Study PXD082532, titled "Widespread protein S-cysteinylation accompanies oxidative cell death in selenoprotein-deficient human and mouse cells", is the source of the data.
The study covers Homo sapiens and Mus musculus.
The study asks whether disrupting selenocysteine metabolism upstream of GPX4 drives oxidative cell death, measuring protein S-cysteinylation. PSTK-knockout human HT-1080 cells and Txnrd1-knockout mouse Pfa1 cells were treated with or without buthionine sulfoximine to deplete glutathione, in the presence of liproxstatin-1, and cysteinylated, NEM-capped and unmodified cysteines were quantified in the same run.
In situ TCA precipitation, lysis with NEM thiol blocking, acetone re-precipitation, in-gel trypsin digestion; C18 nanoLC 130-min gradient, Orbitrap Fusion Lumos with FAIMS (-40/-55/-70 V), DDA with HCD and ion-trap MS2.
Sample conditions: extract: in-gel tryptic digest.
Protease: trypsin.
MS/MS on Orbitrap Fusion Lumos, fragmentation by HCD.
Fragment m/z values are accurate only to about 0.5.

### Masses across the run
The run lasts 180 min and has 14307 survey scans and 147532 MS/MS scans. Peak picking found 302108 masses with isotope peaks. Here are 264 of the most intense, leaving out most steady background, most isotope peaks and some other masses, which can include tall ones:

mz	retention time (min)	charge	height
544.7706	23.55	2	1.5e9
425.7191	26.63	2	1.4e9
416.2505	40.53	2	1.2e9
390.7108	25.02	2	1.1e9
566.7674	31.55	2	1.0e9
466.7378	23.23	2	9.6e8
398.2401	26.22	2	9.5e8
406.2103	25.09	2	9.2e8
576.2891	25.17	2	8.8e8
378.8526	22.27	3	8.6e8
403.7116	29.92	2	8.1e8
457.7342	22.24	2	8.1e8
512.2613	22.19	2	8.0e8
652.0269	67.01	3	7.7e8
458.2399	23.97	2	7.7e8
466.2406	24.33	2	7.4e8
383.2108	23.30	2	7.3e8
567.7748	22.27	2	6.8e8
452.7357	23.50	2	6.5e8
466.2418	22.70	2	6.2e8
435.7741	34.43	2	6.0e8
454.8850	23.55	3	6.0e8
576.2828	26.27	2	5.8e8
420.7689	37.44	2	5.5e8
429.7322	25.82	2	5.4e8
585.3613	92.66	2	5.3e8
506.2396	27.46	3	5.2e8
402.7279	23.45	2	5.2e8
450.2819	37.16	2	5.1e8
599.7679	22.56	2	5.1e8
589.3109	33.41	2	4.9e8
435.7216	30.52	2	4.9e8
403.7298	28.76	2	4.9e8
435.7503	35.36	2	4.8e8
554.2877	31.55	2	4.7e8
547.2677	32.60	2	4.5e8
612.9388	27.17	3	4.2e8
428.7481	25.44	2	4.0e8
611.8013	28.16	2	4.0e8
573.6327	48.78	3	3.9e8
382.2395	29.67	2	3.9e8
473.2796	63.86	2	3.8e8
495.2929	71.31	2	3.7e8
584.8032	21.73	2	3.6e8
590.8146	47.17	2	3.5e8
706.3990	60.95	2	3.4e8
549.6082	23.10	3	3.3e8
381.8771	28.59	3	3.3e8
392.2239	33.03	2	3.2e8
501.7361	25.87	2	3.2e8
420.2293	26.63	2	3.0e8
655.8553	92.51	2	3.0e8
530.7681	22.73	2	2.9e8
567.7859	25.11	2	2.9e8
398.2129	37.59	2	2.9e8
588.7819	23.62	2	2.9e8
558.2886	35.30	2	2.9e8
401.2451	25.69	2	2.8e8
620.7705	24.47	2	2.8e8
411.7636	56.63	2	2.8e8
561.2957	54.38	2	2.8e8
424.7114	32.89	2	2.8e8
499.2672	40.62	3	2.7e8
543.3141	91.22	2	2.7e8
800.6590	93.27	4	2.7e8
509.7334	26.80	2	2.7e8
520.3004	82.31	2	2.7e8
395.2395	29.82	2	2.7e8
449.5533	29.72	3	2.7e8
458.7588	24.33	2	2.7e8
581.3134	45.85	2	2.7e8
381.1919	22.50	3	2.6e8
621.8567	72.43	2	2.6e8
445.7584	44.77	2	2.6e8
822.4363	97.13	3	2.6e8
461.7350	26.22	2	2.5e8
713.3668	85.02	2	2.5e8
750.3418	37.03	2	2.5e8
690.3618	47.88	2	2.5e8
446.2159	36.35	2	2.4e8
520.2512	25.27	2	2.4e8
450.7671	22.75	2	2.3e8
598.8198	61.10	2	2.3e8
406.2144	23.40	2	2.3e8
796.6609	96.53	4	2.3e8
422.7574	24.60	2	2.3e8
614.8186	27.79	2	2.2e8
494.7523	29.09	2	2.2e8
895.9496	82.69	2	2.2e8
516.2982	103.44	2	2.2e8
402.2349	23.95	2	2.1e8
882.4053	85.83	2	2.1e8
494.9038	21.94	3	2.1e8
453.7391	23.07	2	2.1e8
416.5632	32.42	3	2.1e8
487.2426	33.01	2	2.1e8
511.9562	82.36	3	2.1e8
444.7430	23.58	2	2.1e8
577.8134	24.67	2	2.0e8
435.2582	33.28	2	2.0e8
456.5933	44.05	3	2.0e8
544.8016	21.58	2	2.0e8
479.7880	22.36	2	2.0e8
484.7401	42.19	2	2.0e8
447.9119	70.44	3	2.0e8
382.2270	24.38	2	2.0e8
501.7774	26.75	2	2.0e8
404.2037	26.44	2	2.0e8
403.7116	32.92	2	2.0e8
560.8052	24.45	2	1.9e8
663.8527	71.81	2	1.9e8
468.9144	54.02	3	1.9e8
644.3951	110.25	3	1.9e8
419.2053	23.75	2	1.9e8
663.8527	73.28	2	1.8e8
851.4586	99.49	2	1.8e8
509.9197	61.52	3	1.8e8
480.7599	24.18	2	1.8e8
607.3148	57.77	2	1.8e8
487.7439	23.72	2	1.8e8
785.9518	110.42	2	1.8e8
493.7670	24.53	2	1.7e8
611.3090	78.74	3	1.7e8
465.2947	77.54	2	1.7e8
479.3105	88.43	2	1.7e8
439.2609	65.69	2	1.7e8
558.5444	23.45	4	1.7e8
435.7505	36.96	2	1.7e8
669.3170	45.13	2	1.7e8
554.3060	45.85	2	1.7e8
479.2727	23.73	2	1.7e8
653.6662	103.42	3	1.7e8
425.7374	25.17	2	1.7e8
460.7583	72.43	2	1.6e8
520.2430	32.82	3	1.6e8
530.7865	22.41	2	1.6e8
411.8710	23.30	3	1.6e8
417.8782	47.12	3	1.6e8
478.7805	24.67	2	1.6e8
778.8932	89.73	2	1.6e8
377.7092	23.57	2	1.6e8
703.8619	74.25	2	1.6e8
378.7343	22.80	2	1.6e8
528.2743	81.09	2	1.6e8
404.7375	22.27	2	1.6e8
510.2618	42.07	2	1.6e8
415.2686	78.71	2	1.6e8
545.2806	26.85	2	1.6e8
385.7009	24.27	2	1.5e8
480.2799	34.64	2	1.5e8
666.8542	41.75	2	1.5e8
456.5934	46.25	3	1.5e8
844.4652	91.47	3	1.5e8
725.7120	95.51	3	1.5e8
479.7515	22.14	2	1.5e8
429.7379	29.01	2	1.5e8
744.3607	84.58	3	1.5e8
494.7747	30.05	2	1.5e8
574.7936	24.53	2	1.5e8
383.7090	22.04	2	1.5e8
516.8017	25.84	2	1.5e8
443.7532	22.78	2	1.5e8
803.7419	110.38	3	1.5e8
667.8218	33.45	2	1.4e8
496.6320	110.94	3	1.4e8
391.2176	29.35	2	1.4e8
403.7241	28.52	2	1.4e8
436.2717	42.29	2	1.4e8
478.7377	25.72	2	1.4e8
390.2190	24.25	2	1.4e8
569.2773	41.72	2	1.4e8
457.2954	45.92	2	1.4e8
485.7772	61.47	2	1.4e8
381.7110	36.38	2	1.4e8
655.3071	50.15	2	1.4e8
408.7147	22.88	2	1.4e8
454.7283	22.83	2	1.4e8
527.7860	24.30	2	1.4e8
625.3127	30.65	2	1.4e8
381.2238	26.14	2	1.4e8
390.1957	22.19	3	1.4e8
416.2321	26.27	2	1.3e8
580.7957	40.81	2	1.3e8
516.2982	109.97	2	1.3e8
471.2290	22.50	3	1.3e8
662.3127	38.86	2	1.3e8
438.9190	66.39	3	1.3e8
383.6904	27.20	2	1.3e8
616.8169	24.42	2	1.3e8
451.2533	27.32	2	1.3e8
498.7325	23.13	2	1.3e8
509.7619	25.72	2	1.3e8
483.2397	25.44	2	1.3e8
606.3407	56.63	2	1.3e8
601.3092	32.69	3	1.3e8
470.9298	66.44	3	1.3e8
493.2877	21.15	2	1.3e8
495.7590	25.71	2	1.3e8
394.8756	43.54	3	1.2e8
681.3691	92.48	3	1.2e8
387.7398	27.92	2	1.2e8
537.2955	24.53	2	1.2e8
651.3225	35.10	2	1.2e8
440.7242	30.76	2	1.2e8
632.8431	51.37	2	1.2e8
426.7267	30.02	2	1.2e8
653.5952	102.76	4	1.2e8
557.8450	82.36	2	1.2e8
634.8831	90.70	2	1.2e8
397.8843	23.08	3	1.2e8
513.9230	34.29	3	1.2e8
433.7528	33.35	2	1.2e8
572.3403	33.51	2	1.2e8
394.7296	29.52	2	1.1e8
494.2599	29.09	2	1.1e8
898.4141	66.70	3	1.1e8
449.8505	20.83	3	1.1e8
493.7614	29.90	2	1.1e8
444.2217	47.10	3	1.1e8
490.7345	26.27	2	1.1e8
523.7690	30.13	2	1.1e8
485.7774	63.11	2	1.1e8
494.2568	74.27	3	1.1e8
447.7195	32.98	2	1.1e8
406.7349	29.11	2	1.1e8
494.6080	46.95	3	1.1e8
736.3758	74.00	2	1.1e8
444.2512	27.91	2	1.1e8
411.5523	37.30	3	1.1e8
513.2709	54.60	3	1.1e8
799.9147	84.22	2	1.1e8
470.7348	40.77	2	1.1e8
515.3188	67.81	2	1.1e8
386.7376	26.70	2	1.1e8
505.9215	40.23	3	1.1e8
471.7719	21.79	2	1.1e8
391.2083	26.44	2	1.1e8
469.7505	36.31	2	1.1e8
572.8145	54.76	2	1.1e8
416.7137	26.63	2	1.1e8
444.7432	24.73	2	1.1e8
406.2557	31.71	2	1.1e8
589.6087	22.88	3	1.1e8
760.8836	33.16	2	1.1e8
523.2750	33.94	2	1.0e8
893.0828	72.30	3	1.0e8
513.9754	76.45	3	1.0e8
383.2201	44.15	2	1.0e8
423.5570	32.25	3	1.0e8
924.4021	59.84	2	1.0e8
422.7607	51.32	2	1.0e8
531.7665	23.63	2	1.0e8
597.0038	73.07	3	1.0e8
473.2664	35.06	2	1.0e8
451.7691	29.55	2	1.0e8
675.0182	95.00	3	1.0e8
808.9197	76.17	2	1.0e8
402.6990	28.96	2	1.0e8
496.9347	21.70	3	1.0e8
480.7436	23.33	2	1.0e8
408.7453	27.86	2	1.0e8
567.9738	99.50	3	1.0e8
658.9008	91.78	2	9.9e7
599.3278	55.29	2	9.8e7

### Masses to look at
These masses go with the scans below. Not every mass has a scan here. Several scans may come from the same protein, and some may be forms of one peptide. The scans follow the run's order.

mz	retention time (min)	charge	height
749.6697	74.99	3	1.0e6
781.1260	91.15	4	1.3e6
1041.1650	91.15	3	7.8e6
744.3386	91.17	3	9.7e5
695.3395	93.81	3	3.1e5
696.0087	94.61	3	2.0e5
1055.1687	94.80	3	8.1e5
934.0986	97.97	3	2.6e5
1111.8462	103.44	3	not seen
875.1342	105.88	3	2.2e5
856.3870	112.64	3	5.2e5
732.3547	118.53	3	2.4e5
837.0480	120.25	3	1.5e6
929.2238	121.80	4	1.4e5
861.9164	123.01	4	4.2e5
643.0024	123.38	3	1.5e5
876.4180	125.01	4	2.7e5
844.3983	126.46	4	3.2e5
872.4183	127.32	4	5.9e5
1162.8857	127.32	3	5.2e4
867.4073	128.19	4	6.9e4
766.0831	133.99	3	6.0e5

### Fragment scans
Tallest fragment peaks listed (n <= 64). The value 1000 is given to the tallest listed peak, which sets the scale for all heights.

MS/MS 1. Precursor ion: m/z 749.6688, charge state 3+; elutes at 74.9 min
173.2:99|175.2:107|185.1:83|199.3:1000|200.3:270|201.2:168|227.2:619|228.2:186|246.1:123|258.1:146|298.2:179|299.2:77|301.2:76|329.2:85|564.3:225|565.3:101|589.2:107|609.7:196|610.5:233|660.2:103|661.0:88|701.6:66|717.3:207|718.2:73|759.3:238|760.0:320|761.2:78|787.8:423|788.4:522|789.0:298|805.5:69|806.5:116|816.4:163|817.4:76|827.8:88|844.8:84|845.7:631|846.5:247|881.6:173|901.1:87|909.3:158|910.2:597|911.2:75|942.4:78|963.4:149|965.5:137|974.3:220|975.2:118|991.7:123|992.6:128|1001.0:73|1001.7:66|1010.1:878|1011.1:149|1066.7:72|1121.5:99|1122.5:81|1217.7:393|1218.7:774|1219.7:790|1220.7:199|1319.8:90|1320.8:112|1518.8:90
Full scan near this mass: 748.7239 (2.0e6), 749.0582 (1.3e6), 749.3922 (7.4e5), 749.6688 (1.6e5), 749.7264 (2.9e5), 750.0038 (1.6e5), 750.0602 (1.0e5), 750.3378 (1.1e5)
Call: GPQLFHM[Oxidation]DPSGTFVQC[Nethylmaleimide]DAR
Certainty: 0.90
Interpreted peaks: y5 = 717.3, y6 = 816.4, y7 = 963.4, b17-H2O 2+ = 992.6, y2 = 246.1, y1 = 175.2, y4 = 589.2, y9 = 1121.5, y9 M+1 = 1122.5, b8 = 942.4, y6 M+1 = 817.4, y5 M+1 = 718.2, b17 2+ = 1001.7

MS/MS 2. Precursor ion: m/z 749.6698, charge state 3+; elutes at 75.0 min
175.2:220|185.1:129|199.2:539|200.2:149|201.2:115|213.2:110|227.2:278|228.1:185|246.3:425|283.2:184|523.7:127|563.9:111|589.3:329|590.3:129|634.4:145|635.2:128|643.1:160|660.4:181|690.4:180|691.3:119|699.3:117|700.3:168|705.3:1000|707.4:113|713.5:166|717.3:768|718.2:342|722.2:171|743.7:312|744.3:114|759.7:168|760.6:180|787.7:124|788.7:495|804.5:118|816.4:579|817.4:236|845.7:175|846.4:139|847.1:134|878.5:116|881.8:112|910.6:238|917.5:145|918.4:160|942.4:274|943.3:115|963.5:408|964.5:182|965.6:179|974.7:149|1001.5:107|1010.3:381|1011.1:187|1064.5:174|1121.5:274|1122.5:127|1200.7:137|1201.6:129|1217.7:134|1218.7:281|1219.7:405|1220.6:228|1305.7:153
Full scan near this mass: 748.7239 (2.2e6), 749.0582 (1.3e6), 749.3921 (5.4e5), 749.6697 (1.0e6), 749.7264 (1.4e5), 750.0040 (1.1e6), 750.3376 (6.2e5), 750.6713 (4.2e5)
The same precursor as scan 1 and at about the same time. Recurring here: that scan's b17 2+, y1, y2, y4, y5, y6, y7 and y9.
Call: GPQLFHM[Oxidation]DPSGTFVQC[Nethylmaleimide]DAR
Certainty: 0.99
Interpreted peaks: y5 = 717.3, y6 = 816.4, y2 = 246.3, y7 = 963.5, y5 M+1 = 718.2, y4 = 589.3, p-H2O 3+ = 743.7, y9 = 1121.5, b8 = 942.4, y6 M+1 = 817.4, y1 = 175.2, b3 = 283.2, y7 M+1 = 964.5, y8 = 1064.5, y5-NH3 = 700.3, b12 2+ = 643.1, y11 = 1305.7, y15-H2O 2+ = 917.5, y4 M+1 = 590.3, y9 M+1 = 1122.5, y5-H2O = 699.3, b8 M+1 = 943.3, b13-H2O 2+ = 707.4, b10 2+ = 563.9, b17 2+ = 1001.5

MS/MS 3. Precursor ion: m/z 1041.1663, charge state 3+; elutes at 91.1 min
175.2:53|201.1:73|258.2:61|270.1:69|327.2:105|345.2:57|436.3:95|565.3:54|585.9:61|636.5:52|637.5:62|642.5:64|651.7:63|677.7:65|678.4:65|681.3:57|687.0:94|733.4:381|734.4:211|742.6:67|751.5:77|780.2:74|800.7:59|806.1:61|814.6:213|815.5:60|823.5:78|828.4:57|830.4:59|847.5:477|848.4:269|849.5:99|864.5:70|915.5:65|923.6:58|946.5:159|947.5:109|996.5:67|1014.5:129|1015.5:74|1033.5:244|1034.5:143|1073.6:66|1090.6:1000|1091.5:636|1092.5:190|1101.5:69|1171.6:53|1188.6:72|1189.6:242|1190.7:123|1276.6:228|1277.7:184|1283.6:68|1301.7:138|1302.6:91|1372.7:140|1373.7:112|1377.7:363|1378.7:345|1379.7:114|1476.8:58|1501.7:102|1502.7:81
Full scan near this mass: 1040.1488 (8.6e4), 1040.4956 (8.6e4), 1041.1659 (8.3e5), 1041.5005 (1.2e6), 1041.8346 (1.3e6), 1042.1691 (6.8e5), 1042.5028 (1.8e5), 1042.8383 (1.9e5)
Call: TEQGGAHFSVSSLAEGSVTSVGSVNPAENFR
Certainty: 0.99
Interpreted peaks: y10 = 1090.6, y10 M+1 = 1091.5, y7 = 847.5, y6 = 733.4, y13 = 1377.7, y13 M+1 = 1378.7, y7 M+1 = 848.4, y9 = 1033.5, y11 = 1189.6, y12 = 1276.6, b17-H2O 2+ = 814.6, y6 M+1 = 734.4, y12 M+1 = 1277.7, y8 = 946.5, y9 M+1 = 1034.5, b14 = 1372.7, b13 = 1301.7, b10 = 1014.5, y11 M+1 = 1190.7, b14 M+1 = 1373.7, y8 M+1 = 947.5, b15 = 1501.7, y3 = 436.3, b14 2+ = 687.0, b13 M+1 = 1302.6, b15 M+1 = 1502.7, b17 2+ = 823.5, b15 2+ = 751.5, b16 2+ = 780.2, b12 = 1188.6, b11 = 1101.5, b13-H2O = 1283.6, b10-H2O = 996.5, b9 = 915.5, y7-NH3 = 830.4, b19 2+ = 923.6, y14 = 1476.8, b7 = 681.3, b8 = 828.4, y4 = 565.3, y1 = 175.2, y5 = 636.5

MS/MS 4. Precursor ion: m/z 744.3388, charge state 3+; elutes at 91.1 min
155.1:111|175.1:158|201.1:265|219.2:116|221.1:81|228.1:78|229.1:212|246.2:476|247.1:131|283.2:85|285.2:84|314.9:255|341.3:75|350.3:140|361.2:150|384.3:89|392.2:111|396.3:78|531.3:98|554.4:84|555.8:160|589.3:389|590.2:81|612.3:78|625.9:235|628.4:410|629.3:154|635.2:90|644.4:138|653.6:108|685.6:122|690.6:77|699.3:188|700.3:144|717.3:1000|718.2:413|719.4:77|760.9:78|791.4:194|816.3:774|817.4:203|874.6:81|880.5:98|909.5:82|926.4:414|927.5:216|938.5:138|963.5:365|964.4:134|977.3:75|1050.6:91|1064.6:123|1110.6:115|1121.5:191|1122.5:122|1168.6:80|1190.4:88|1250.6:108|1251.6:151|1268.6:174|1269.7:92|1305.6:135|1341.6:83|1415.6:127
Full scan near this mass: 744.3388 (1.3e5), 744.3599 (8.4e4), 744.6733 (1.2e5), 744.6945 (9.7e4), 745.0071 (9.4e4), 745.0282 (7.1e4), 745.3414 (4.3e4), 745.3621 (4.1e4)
Against scan 1, the neutral mass is about 15.99 Da lighter. Shared peaks include scan 1's y1, y2, y4, y5, y6, y7 and y9. Moved by the same mass: that scan's b8 to 926.4.
Call: GPQLFHMDPSGTFVQC[Nethylmaleimide]DAR
Certainty: 0.99
Interpreted peaks: y5 = 717.3, y6 = 816.3, y2 = 246.2, b8 = 926.4, y5 M+1 = 718.2, y4 = 589.3, y7 = 963.5, b12-H2O 2+ = 625.9, b8 M+1 = 927.5, y2-NH3 = 229.1, y6 M+1 = 817.4, y9 = 1121.5, y5-H2O or b13-H2O 2+ = 699.3, b12 = 1268.6, b10 2+ = 555.8, y1 = 175.1, y3 = 361.2, y11-H2O 2+ or y16-H2O 3+ = 644.4, y11 = 1305.6, y7 M+1 = 964.4, b13 = 1415.6, y8 = 1064.6, y9 M+1 = 1122.5, b10 = 1110.6, b2 = 155.1, y11 2+ = 653.6, b12 M+1 = 1269.7, b12 2+ = 635.2, b3 = 283.2, y15-H2O 2+ or b8-NH3 = 909.5, y4 M+1 = 590.2, y2-H2O = 228.1, b4 = 396.3

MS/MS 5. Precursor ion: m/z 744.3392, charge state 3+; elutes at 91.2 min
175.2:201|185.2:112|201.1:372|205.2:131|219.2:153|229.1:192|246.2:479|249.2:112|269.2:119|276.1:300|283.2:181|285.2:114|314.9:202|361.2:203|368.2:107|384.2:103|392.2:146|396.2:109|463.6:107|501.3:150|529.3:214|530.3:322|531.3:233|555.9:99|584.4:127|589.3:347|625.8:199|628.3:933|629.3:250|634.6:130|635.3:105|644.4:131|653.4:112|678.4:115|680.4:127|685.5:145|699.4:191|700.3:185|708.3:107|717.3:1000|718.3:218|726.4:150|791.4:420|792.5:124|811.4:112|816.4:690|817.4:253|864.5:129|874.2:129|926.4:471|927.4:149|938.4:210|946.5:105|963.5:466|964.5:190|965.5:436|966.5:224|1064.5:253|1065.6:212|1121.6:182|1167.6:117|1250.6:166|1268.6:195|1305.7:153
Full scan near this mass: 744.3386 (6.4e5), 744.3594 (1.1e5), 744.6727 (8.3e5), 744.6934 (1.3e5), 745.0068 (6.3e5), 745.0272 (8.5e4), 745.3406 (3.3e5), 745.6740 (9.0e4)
Same precursor as scan 4 and at about the same time. Recurring here: scan 4's y4, y5, y6, y7, y8, y9, y11 and y11 2+.
Call: GPQLFHMDPSGTFVQC[Nethylmaleimide]DAR
Certainty: 0.99
Interpreted peaks: y5 = 717.3, y6 = 816.4, y2 = 246.2, b8 = 926.4, y7 = 963.5, y4 = 589.3, y8 = 1064.5, y6 M+1 = 817.4, y5 M+1 = 718.3, y8 M+1 = 1065.6, y3 = 361.2, y1 = 175.2, b12-H2O 2+ = 625.8, b12 = 1268.6, y2-NH3 = 229.1, b13-H2O 2+ or y5-H2O = 699.4, y7 M+1 = 964.5, y9 = 1121.6, b3 = 283.2, b12-H2O = 1250.6, y11 = 1305.7, b8 M+1 = 927.4, b11 2+ = 584.4, b6 = 680.4, b11 = 1167.6, y11 2+ = 653.4, b7 = 811.4, b4 = 396.2, b13 2+ = 708.3, a4 = 368.2, b10 2+ = 555.9

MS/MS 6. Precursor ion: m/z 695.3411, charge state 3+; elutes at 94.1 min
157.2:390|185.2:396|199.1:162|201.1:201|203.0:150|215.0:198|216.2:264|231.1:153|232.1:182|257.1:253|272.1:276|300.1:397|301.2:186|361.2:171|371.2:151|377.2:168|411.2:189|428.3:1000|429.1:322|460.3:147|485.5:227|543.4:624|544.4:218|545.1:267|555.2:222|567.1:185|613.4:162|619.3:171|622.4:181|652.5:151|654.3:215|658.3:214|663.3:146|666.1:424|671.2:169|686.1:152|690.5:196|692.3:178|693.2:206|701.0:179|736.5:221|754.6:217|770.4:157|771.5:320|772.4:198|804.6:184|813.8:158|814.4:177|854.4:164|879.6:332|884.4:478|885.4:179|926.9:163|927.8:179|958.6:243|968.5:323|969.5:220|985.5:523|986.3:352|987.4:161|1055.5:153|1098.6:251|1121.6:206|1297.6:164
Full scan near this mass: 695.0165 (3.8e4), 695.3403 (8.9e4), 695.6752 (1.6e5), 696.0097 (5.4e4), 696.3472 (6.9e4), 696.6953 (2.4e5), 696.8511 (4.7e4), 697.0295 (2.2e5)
Call: AC[Nethylmaleimide]ADATLSQITNNIDPVGR
Certainty: 0.99
Interpreted peaks: y4 = 428.3, y5 = 543.4, y9 = 985.5, y8 = 884.4, b2 = 300.1, y1-H2O = 157.2, y9 M+1 = 986.3, b9-H2O or y9-NH3 = 968.5, y4 M+1 = 429.1, b14 2+ = 771.5, a2 or y5 2+ = 272.1, y10 = 1098.6, y5 M+1 = 544.4, b6 = 658.3, y4-NH3 = 411.2, y2 = 232.1, y8 M+1 = 885.4, b12-NH3 = 1297.6, b17 2+ = 926.9, y7 = 770.4, b3 = 371.2

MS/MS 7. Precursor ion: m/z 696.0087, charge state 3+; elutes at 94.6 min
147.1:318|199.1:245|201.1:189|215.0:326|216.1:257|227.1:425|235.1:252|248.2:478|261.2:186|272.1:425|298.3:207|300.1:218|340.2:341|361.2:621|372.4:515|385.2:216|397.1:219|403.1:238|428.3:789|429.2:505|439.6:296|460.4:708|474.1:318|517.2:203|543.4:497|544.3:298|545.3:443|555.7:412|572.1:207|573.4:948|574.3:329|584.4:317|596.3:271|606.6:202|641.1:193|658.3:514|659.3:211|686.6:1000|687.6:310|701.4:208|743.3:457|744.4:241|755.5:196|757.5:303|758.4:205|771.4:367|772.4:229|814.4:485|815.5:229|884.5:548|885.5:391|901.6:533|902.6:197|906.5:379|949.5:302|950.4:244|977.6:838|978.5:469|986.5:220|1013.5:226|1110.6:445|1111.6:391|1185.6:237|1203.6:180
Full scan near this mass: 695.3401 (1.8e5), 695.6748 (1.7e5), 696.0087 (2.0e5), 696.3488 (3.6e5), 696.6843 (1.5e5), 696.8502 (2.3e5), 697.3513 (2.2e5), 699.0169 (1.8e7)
Call: AC[Nethylmaleimide]ADATLSQITNNIDPVGR selected as M+2
Certainty: 0.80
Interpreted peaks: y4 = 428.3, y8 = 884.5, b6 = 658.3, y5 = 543.4, a2 = 272.1, y8 M+1 = 885.5, b7 or b14 2+ = 771.4, b9 = 986.5, b2 = 300.1, b6 M+1 = 659.3, y14-H2O 2+ = 755.5

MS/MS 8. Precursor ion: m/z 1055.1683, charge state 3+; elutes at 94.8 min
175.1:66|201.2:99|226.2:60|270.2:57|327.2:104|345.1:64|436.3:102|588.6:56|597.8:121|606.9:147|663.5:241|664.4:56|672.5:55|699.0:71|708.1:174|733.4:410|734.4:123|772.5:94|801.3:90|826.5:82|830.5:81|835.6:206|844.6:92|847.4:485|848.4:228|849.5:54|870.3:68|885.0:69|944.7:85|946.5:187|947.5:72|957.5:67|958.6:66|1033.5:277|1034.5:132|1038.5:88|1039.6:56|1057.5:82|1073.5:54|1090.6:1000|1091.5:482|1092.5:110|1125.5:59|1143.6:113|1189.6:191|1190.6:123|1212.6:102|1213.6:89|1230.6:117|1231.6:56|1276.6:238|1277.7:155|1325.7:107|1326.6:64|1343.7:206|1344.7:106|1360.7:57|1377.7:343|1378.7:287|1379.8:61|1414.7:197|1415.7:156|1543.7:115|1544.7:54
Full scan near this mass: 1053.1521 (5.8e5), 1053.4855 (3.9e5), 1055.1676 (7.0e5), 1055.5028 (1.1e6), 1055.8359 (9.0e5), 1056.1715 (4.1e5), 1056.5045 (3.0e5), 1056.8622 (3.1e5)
Call: not identified

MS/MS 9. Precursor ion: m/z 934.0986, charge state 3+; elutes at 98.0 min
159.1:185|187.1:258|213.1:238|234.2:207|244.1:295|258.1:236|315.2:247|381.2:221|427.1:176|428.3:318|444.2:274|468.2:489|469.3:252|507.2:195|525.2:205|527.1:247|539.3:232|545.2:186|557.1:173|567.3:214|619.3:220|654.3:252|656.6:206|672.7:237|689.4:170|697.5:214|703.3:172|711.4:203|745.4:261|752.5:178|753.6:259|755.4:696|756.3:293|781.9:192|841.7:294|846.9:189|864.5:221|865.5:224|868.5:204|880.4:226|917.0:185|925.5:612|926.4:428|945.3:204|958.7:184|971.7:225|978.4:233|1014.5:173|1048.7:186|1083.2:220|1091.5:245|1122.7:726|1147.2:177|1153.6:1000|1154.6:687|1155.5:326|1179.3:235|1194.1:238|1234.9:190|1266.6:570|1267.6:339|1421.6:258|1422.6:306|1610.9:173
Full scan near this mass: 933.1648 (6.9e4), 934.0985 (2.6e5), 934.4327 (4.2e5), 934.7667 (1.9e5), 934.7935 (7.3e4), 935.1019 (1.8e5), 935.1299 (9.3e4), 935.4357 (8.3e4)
Call: ADQELM[Oxidation]TYSHDNIIC[Nethylmaleimide]GITSVSFSK
Certainty: 0.99
Interpreted peaks: y10 = 1153.6, y19 2+ = 1122.7, y7 = 755.4, y10 M+1 = 1154.6, y9 = 925.5, y11 = 1266.6, y4 = 468.2, y9 M+1 = 926.4, y11 M+1 = 1267.6, y7 M+1 = 756.3, b4 = 444.2, b2 = 187.1, b12 = 1421.6, y6 = 654.3, b3 = 315.2, y20 2+ = 1179.3, b5-H2O = 539.3, y15-H2O 2+ = 864.5, y3 = 381.2, y5 = 567.3, y2 = 234.2, y8 = 868.5, b12 2+ = 711.4, y16 2+ = 917.0, a2 = 159.1, b4-NH3 = 427.1, b17-H2O 2+ = 1014.5, b5 = 557.1

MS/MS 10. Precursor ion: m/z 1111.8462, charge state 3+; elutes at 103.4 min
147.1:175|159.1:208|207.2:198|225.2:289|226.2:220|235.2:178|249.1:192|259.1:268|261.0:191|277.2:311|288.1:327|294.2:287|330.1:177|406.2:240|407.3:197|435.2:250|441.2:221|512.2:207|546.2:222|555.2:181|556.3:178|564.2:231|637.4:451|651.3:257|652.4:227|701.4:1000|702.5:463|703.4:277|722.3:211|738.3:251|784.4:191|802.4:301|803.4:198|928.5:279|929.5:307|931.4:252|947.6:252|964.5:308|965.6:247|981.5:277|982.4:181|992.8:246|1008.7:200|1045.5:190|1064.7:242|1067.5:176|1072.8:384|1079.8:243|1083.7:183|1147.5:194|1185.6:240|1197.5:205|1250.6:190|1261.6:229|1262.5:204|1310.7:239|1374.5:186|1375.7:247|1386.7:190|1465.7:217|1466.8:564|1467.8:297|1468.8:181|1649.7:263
Call: ASFEEASNQLIN[Deamidated]HIEQFLDTNETPYFM[Oxidation]K
Certainty: 0.50
Other contenders: ASFEEASNQLINHIEQFLDTN[Deamidated]ETPYFM[Oxidation]K (0.30)
These differ only in where the modification sits.
Interpreted peaks for the first candidate: y5 = 701.4, y5 M+1 = 702.5, y17 2+ = 1072.8, b3-H2O = 288.1, y2-NH3 = 277.2, b9 = 964.5, y6 = 802.4, y2 = 294.2, y13 = 1649.7, y7 = 931.4, b4 = 435.2, y19 2+ = 1185.6, b5 = 564.2, y10 = 1261.6, b5-H2O = 546.2, y3 = 441.2, b7 = 722.3, b2 = 159.1, y10 M+1 = 1262.5, y6 M+1 = 803.4, y6-H2O = 784.4, y8 = 1045.5, y1 = 147.1

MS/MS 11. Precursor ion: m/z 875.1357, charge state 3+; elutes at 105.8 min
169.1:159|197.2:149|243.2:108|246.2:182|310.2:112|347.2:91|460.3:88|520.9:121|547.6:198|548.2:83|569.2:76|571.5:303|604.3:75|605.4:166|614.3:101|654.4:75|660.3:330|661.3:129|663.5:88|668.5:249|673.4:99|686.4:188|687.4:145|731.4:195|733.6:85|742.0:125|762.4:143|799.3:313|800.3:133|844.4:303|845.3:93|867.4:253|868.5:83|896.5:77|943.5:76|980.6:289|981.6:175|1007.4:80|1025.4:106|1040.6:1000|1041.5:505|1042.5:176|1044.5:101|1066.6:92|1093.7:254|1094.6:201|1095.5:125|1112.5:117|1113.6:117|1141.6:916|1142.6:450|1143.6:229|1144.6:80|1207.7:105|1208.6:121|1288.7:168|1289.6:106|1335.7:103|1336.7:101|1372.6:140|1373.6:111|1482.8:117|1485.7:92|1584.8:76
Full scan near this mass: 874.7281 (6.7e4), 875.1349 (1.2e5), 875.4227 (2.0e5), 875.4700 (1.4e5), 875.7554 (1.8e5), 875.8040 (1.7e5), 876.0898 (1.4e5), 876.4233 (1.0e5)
Call: LSQERPGVLLNQFPC[Nethylmaleimide]ENLLTVK
Certainty: 0.99
Interpreted peaks: y9 = 1141.6, y9 M+1 = 1142.6, y9 2+ = 571.5, b9 = 980.6, b10 = 1093.7, b8 = 867.4, b12 2+ = 668.5, b10 M+1 = 1094.6, b10 2+ = 547.6, y2 = 246.2, b9 M+1 = 981.6, y10 = 1288.7, y6 = 687.4, b13 2+ = 742.0, b13 = 1482.8, y10 M+1 = 1289.6, b11 = 1207.7, b12 = 1335.7, y8 = 1044.5, b5 = 614.3, b12 M+1 = 1336.7, y3 = 347.2, y4 = 460.3, b8 M+1 = 868.5, b11 2+ = 604.3

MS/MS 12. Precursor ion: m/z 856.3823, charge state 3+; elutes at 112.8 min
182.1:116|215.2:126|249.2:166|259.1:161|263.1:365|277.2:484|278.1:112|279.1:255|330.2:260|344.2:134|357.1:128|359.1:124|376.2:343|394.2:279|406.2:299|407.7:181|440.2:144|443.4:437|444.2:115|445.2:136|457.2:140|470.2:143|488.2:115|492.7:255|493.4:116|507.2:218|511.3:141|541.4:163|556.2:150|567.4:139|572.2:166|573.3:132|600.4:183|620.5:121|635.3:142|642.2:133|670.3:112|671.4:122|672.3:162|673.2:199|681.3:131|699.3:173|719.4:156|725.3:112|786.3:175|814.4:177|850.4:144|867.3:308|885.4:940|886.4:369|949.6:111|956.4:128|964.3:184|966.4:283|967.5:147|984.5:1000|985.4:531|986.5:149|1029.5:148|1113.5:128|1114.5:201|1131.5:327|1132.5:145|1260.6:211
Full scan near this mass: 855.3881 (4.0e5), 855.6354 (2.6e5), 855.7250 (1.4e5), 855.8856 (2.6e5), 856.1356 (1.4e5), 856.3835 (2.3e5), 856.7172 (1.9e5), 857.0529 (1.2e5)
Call: [Acetyl]-DKPSGDTAAVFEEGGDVDDLLDM[Oxidation]I
Certainty: 0.70
Other contenders: DK[Acetyl]PSGDTAAVFEEGGDVDDLLDM[Oxidation]I (0.10)
These differ only in where the modification sits.
Interpreted peaks for the first candidate: b10 = 984.5, b9 = 885.4, b10 M+1 = 985.4, b9 2+ = 443.4, b9 M+1 = 886.4, b11 = 1131.5, b10-H2O = 966.4, y3 = 394.2, b10 2+ = 492.7, y2 = 279.1, y4 = 507.2, b12 = 1260.6, b11-NH3 = 1114.5, b8 2+ = 407.7, b8 = 814.4, a8 = 786.3, b11 M+1 = 1132.5, y7 = 850.4, b4 = 470.2, b6 = 642.2, b11-H2O = 1113.5, y5 = 620.5, b7-H2O = 725.3

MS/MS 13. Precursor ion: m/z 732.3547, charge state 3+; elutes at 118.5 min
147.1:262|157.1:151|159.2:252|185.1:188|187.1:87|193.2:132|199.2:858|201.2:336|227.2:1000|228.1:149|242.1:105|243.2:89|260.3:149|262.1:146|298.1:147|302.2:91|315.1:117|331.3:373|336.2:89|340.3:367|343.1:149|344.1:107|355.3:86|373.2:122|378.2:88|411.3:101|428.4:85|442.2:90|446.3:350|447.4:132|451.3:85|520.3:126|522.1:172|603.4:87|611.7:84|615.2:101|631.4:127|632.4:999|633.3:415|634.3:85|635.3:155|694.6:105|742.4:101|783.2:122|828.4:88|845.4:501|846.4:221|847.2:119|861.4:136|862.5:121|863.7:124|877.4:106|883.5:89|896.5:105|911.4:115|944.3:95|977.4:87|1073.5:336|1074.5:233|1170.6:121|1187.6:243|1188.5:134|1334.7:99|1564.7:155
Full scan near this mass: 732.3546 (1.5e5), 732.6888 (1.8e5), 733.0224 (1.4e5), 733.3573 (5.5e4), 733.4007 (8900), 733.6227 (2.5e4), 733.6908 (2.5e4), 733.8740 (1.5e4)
Call: LLLAGYDDFNC[Nethylmaleimide]NVWDALK
Certainty: 0.99
Interpreted peaks: b2 = 227.2, y5 = 632.4, a2 = 199.2, y7 = 845.4, y5 M+1 = 633.3, y3 = 331.3, b3 = 340.3, y4 = 446.3, y8 = 1073.5, y1 = 147.1, imm. W = 159.2, y9 = 1187.6, y8 M+1 = 1074.5, y7 M+1 = 846.4, y12 = 1564.7, y2 = 260.3, b8 = 861.4, y9 M+1 = 1188.5, y4 M+1 = 447.4, b6 = 631.4, y12 2+ = 783.2, b4 = 411.3, y10 = 1334.7, a6 = 603.4

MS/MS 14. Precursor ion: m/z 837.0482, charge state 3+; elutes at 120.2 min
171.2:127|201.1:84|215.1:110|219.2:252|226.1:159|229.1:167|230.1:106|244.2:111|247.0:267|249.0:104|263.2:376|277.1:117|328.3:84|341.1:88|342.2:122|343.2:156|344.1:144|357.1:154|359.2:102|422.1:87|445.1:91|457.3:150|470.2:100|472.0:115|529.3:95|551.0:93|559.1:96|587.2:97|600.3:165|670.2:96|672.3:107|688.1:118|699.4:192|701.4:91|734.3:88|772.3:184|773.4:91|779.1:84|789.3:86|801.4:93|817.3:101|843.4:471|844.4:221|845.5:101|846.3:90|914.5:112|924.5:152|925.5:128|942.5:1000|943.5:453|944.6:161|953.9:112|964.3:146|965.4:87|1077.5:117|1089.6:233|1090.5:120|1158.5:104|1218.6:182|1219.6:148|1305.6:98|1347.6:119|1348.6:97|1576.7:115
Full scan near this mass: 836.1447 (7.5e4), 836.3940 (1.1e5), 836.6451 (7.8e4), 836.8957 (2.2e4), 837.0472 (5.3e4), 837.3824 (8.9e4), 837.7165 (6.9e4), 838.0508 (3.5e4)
Call: DKPSGDTAAVFEEGGDVDDLLDMI
Certainty: 0.99
Interpreted peaks: b10 = 942.5, b9 = 843.4, b10 M+1 = 943.5, y2 = 263.2, b11 = 1089.6, b9 M+1 = 844.4, b8 = 772.3, b12 = 1218.6, b6 = 600.3, b2-H2O = 226.1, b10-H2O = 924.5, a5 = 457.3, b12 M+1 = 1219.6, b3 2+ = 171.2, b11 M+1 = 1090.5, b13 = 1347.6, b16 = 1576.7, b10 2+ = 472.0, a10 = 914.5, b2 = 244.2, b13 M+1 = 1348.6, b7 = 701.4, b8 M+1 = 773.4, b3 = 341.1, b9 2+ = 422.1

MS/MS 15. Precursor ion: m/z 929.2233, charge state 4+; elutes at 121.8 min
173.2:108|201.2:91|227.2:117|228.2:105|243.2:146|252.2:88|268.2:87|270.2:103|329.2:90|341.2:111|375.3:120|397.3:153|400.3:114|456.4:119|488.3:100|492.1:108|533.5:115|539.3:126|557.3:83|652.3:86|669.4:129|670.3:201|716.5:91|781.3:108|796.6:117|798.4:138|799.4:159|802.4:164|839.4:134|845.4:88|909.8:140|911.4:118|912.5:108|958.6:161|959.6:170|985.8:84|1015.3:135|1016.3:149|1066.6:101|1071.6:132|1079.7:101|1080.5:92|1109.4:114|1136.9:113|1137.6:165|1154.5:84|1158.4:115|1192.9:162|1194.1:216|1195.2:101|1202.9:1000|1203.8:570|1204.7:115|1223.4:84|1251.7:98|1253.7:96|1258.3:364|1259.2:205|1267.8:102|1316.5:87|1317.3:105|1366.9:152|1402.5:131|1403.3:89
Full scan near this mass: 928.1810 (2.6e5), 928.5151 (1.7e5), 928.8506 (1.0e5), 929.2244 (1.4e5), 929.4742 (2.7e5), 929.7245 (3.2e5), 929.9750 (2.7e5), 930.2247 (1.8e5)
Call: [Acetyl]-LNATNIELATVQPGQNFHMFTKEELEEVIKDI
Certainty: 0.75
Interpreted peaks: y20 2+ = 1202.9, y16 3+ = 670.3, y20 3+ = 802.4, y8 = 958.6, y23 2+ = 1366.9, b7 = 798.4, y24 2+ = 1402.5, b6 = 669.4, b5-NH3 = 539.3, y3 = 375.3, b8 = 911.4, b3 = 341.2, b2 = 270.2, b10-NH3 = 1066.6, y4 = 488.3, y6 = 716.5, b2-H2O = 252.2, y7 = 845.4, y22 2+ = 1316.5, b6-NH3 = 652.3, y19 2+ = 1154.5

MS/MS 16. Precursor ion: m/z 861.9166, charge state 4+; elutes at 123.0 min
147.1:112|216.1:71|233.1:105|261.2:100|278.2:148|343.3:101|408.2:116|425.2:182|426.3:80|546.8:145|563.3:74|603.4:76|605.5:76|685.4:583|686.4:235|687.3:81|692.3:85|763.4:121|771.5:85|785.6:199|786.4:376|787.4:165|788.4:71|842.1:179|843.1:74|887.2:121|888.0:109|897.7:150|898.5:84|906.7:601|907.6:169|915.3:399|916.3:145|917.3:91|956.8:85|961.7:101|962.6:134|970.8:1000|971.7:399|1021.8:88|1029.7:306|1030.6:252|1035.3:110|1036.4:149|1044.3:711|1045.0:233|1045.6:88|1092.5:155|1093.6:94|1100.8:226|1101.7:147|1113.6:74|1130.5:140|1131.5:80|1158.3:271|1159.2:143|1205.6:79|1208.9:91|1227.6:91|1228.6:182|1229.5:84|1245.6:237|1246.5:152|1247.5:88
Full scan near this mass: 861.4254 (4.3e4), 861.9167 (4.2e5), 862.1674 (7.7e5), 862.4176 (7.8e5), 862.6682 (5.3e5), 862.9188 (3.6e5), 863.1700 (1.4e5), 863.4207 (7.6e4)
Call: KASFEEASNQLINHIEQFLDTNETPYFMK
Certainty: 0.99
Interpreted peaks: b17 2+ = 970.8, b18 2+ = 1044.3, b16 2+ = 906.7, y5 = 685.4, y7 = 915.3, y6 = 786.4, y8 = 1029.7, b20 2+ = 1158.3, y8 M+1 = 1030.6, y10 = 1245.6, y5 M+1 = 686.4, b19 2+ = 1100.8, b14 2+ = 785.6, y10-NH3 = 1228.6, y3 = 425.2, b15 2+ = 842.1, y6 M+1 = 787.4, b10 = 1092.5, y10 M+1 = 1246.5, b16-H2O 2+ = 897.7, y2 = 278.2, b10 2+ = 546.8, y7 M+1 = 916.3, y9 = 1130.5, b7 = 763.4, y3-NH3 = 408.2, y1 = 147.1, b18-H2O 2+ = 1035.3, y5 2+ = 343.3, b17-H2O 2+ or y24 3+ = 961.7, y2-NH3 = 261.2, b10 M+1 = 1093.6, y10-H2O = 1227.6, b21 2+ = 1208.9, b6 = 692.3, y10-NH3 M+1 = 1229.5, y9 M+1 = 1131.5, b11 = 1205.6, b11 2+ = 603.4, y9-NH3 = 1113.6, b5 = 563.3

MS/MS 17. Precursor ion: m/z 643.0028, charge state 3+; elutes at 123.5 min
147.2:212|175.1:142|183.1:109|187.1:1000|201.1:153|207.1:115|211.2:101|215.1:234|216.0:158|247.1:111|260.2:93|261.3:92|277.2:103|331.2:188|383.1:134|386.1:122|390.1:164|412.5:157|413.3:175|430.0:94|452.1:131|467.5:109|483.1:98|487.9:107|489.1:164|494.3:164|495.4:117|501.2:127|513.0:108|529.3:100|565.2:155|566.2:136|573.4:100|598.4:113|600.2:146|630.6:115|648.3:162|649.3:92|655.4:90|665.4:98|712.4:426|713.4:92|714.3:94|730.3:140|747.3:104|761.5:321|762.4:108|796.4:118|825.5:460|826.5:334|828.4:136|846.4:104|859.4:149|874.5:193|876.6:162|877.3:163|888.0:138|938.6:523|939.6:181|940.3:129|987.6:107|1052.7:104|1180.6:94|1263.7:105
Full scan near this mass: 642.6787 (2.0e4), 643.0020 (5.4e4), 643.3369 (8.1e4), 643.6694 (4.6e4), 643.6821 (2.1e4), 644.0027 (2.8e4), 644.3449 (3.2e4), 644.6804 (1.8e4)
Call: DVNTAVM[Oxidation]ELLIM[Oxidation]AYALK
Certainty: 0.99
Interpreted peaks: a2 = 187.1, y8 = 938.6, y7 = 825.5, y6 = 712.4, b2 = 215.1, y1 = 147.2, y3 = 331.2, y8 M+1 = 939.6, y7 2+ = 413.3, y4 = 494.3, y5 = 565.2, b7-NH3 = 730.3, b5 = 501.2, b7 = 747.3, y10 = 1180.6, y2 = 260.2, y6 M+1 = 713.4

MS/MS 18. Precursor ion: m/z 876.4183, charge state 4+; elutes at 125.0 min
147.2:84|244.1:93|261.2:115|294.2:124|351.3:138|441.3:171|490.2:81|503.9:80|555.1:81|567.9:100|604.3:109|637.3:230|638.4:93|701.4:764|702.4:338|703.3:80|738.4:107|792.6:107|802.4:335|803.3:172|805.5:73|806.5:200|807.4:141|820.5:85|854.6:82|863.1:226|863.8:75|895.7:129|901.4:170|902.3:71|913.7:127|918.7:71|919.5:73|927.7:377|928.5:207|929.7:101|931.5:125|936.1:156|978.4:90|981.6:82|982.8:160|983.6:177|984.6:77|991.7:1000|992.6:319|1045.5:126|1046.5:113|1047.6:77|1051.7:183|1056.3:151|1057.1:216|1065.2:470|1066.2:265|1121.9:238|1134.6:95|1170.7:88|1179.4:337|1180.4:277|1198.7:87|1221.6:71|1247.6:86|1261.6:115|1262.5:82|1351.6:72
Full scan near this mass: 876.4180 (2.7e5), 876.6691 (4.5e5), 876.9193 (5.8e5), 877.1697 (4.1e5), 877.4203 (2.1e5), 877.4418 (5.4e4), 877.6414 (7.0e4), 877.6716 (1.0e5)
Call: [Acetyl]-KASFEEASNQLINHIEQFLDTNETPYFM[Oxidation]K
Certainty: 0.50
Interpreted peaks: b17 2+ = 991.7, y5 = 701.4, b18 2+ = 1065.2, b16 2+ = 927.7, y5 M+1 = 702.4, b20 2+ = 1179.4, y6 = 802.4, b19 2+ = 1121.9, b15 2+ = 863.1, b14 2+ = 806.5, y6 M+1 = 803.3, y3 = 441.3, b23 3+ = 901.4, b18-H2O 2+ = 1056.3, y5 2+ = 351.3, y8 = 1045.5, y7 = 931.5, y2 = 294.2, y10 = 1261.6, y4 = 604.3, b10 2+ = 567.9, b10 = 1134.6, a9 = 978.4, b11 = 1247.6, y1 = 147.2, y10 M+1 = 1262.5, b9 2+ = 503.9, b7 = 805.5, b23 2+ = 1351.6, b16-H2O 2+ = 918.7

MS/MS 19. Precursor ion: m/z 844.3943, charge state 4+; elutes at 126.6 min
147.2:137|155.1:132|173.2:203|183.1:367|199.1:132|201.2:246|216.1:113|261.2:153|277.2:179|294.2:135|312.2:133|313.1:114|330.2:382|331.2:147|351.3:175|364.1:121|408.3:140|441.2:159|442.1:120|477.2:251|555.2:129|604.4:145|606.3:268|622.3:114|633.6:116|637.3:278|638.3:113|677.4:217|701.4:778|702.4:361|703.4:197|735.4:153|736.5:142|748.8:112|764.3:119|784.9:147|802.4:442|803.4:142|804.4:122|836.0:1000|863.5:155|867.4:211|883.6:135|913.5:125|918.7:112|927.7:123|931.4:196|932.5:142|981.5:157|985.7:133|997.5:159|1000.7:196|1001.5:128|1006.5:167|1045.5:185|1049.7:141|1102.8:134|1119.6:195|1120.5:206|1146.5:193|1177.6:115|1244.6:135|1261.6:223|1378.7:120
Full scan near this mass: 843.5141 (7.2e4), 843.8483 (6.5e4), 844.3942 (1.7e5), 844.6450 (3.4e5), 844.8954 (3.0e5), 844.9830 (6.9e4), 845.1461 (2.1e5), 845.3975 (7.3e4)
Call: [Acetyl]-ASFEEASNQLINHIEQFLDTNETPYFM[Oxidation]K
Certainty: 0.85
Interpreted peaks: y5 = 701.4, y6 = 802.4, b3-H2O = 330.2, b2-H2O = 183.1, y5 M+1 = 702.4, b5 = 606.3, b4 = 477.2, b2 = 201.2, y10 = 1261.6, b6 = 677.4, a2 = 173.2, y7 = 931.4, b10 = 1119.6, y9 = 1146.5, y8 = 1045.5, y2-NH3 = 277.2, y5 2+ = 351.3, y3 = 441.2, b15 2+ = 863.5, y4 = 604.4, y7 M+1 = 932.5, y6 M+1 = 803.4, y1 = 147.2, y2 = 294.2, y7-H2O = 913.5, b16 2+ = 927.7, b7 = 764.3

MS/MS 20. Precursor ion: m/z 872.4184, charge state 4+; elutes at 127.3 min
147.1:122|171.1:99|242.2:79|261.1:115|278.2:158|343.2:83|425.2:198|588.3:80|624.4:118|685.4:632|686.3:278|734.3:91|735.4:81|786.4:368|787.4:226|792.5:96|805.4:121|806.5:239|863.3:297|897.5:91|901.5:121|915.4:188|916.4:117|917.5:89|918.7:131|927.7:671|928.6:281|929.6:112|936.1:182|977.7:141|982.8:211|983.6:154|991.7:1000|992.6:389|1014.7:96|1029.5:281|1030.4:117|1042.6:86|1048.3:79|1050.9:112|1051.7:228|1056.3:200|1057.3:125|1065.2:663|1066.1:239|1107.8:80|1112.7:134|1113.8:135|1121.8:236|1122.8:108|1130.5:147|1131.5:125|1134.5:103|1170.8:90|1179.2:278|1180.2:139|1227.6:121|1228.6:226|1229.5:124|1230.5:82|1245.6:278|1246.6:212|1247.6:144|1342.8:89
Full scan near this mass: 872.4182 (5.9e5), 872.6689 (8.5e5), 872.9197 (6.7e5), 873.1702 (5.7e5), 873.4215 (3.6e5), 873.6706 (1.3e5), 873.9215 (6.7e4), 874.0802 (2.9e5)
Relative to scan 16, the neutral mass is about 42.01 Da heavier. The peaks in common include that scan's y3, y5, y5 2+, y6, y7, y8, y9 and y10. Moved by the same mass, divided by the ion's charge: scan 16's b6 to 734.3, b7 to 805.4, b10 to 1134.5, b11 2+ to 624.4, b14 2+ to 806.5.
Call: [Acetyl]-KASFEEASNQLINHIEQFLDTNETPYFMK
Certainty: 0.85
Interpreted peaks: b17 2+ = 991.7, b16 2+ = 927.7, b18 2+ = 1065.2, y5 = 685.4, y6 = 786.4, b15 2+ = 863.3, y8 = 1029.5, y5 M+1 = 686.3, b20 2+ = 1179.2, y10 = 1245.6, b14 2+ = 806.5, b19 2+ = 1121.8, y10-NH3 = 1228.6, y10 M+1 = 1246.6, y3 = 425.2, y7 = 915.4, y2 = 278.2, y9 = 1130.5, y23 3+ or b16-H2O 2+ = 918.7, y9 M+1 = 1131.5, y10-NH3 M+1 = 1229.5, y1 = 147.1, b7 = 805.4, y10-H2O = 1227.6, b11 2+ = 624.4, y7 M+1 = 916.4, y8 M+1 = 1030.4, y2-NH3 = 261.1, b10 = 1134.5, b1 = 171.1, y7-H2O = 897.5, b6 = 734.3, y5 2+ = 343.2, y4 = 588.3, b2 = 242.2

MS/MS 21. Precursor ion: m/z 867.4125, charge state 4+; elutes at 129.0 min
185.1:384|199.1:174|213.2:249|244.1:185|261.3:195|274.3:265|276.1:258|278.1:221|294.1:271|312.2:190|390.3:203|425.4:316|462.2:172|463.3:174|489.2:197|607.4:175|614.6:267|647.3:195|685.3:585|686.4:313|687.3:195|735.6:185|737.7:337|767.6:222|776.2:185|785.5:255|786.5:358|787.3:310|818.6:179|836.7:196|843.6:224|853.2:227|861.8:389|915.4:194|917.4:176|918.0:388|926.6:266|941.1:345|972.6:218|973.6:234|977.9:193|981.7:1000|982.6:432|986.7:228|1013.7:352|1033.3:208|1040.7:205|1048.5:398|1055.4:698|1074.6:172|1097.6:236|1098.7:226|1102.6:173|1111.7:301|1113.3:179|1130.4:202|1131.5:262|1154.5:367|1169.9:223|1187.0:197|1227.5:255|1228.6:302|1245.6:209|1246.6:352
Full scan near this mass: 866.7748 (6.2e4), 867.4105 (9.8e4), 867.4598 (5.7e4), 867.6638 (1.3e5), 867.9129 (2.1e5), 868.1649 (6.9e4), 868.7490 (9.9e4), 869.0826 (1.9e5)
Relative to scan 16, the neutral mass is about 21.98 Da heavier. Shared peaks include that scan's y2, y3, y5, y6, y7, y9 and y10. Moved by the same mass, divided by the ion's charge: scan 16's b7 to 785.5, b11 to 1227.5, b11 2+ to 614.6, b15 2+ to 853.2, b16 2+ to 917.4.
Call: KASFEEASNQLINHIEQFLDTNETPYFMK plus a sodium ion in place of a proton (+21.982 Da), site not determined
Certainty: 0.90
Interpreted peaks: b17 2+ = 981.7, b18 2+ = 1055.4, y5 = 685.3, y6 = 786.5, y3 = 425.4, y5 M+1 = 686.4, b19 2+ = 1111.7, b11 2+ = 614.6, b11 = 1227.5, b7 = 785.5, y3 2+ = 213.2, b9 = 986.7, b15 2+ = 853.2, y2 = 278.1, b17-H2O 2+ = 972.6, y10 = 1245.6, y9 = 1130.4, y2-NH3 = 261.3, y7 = 915.4, b16 2+ = 917.4, b19-H2O 2+ = 1102.6

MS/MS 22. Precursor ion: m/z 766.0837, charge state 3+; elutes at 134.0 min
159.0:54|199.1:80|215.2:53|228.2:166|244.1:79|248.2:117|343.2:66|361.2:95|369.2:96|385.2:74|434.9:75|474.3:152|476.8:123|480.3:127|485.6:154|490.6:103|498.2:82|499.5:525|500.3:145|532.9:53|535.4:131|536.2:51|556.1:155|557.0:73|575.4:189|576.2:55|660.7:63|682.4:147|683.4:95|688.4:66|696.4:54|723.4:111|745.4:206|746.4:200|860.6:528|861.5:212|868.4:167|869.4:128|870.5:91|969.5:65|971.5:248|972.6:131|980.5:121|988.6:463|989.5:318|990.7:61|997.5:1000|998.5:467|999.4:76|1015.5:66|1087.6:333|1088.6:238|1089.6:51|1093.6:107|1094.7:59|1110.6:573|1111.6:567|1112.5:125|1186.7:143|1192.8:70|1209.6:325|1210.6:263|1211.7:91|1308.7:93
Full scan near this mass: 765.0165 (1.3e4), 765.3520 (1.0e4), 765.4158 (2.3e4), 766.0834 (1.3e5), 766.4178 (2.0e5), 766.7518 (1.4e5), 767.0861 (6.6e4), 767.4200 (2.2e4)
Call: [Acetyl]-QLNHFWEIVVQDGITLITK
Certainty: 0.80
Interpreted peaks: b7 = 997.5, b8 = 1110.6, y8 = 860.6, b7 2+ = 499.5, b7 M+1 = 998.5, y9 = 988.6, y10 = 1087.6, b9 = 1209.6, y9 M+1 = 989.5, b9 M+1 = 1210.6, y9-NH3 = 971.5, y10 M+1 = 1088.6, y7 = 745.4, y5 = 575.4, b6 = 868.4, b8 2+ = 556.1, y4 = 474.3, b5 = 682.4, y11 = 1186.7, b4 or y10-H2O 2+ = 535.4, y9-NH3 M+1 = 972.6, b7-NH3 = 980.5, y2 = 248.2, y3 = 361.2, b10 = 1308.7, b6 2+ = 434.9, y6 = 688.4, y3-H2O = 343.2, a7 = 969.5, y5 M+1 = 576.2, imm. W = 159.0

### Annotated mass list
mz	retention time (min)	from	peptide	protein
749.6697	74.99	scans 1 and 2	GPQLFHM[Oxidation]DPSGTFVQC[Nethylmaleimide]DAR	PSMA5
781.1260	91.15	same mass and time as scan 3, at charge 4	TEQGGAHFSVSSLAEGSVTSVGSVNPAENFR	XRCC5
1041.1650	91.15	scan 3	TEQGGAHFSVSSLAEGSVTSVGSVNPAENFR	XRCC5
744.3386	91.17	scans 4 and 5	GPQLFHMDPSGTFVQC[Nethylmaleimide]DAR	PSMA5
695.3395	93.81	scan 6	AC[Nethylmaleimide]ADATLSQITNNIDPVGR	GNB1
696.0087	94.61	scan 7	AC[Nethylmaleimide]ADATLSQITNNIDPVGR selected as M+2 (uncertain)	GNB1, if the peptide is right
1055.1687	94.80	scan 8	unassigned	-
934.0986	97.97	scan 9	ADQELM[Oxidation]TYSHDNIIC[Nethylmaleimide]GITSVSFSK	GNB1
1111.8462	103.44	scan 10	ASFEEASNQLIN[Deamidated]HIEQFLDTNETPYFM[Oxidation]K (uncertain)	XRCC5, if the peptide is right
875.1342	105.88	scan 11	LSQERPGVLLNQFPC[Nethylmaleimide]ENLLTVK	TTLL12
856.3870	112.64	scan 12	[Acetyl]-DKPSGDTAAVFEEGGDVDDLLDM[Oxidation]I (uncertain)	XRCC5, if the peptide is right
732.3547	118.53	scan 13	LLLAGYDDFNC[Nethylmaleimide]NVWDALK	GNB1
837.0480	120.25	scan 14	DKPSGDTAAVFEEGGDVDDLLDMI	XRCC5
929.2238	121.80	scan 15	[Acetyl]-LNATNIELATVQPGQNFHMFTKEELEEVIKDI (uncertain)	PSMA5, if the peptide is right
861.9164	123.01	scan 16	KASFEEASNQLINHIEQFLDTNETPYFMK	XRCC5
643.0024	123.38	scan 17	DVNTAVM[Oxidation]ELLIM[Oxidation]AYALK	PRPSAP1
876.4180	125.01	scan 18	[Acetyl]-KASFEEASNQLINHIEQFLDTNETPYFM[Oxidation]K (uncertain)	XRCC5, if the peptide is right
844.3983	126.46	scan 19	[Acetyl]-ASFEEASNQLINHIEQFLDTNETPYFM[Oxidation]K	XRCC5
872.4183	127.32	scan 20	[Acetyl]-KASFEEASNQLINHIEQFLDTNETPYFMK	XRCC5
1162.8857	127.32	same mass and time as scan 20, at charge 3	[Acetyl]-KASFEEASNQLINHIEQFLDTNETPYFMK	XRCC5
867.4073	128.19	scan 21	KASFEEASNQLINHIEQFLDTNETPYFMK with a sodium ion in place of a proton (+21.982 Da); the site is not settled	XRCC5
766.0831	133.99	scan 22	[Acetyl]-QLNHFWEIVVQDGITLITK (uncertain)	XRCC5, if the peptide is right

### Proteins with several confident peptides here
- Scans 3, 14, 16, 19, 20 and 21: 4 peptides of X-ray repair cross-complementing protein 5 (XRCC5, P13010, Homo sapiens). These scans cover residues 569-599, 606-634 and 709-732 of its 732 residues. Scans 10, 12, 18 and 22 may belong here too.
- Scans 6, 9 and 13: 3 peptides of Guanine nucleotide-binding protein G(I)/G(S)/G(T) subunit beta-1 (GNB1, P62873, Homo sapiens). These scans cover residues 24-42, 257-280 and 284-301 of its 340 residues. Scan 7 may belong here too.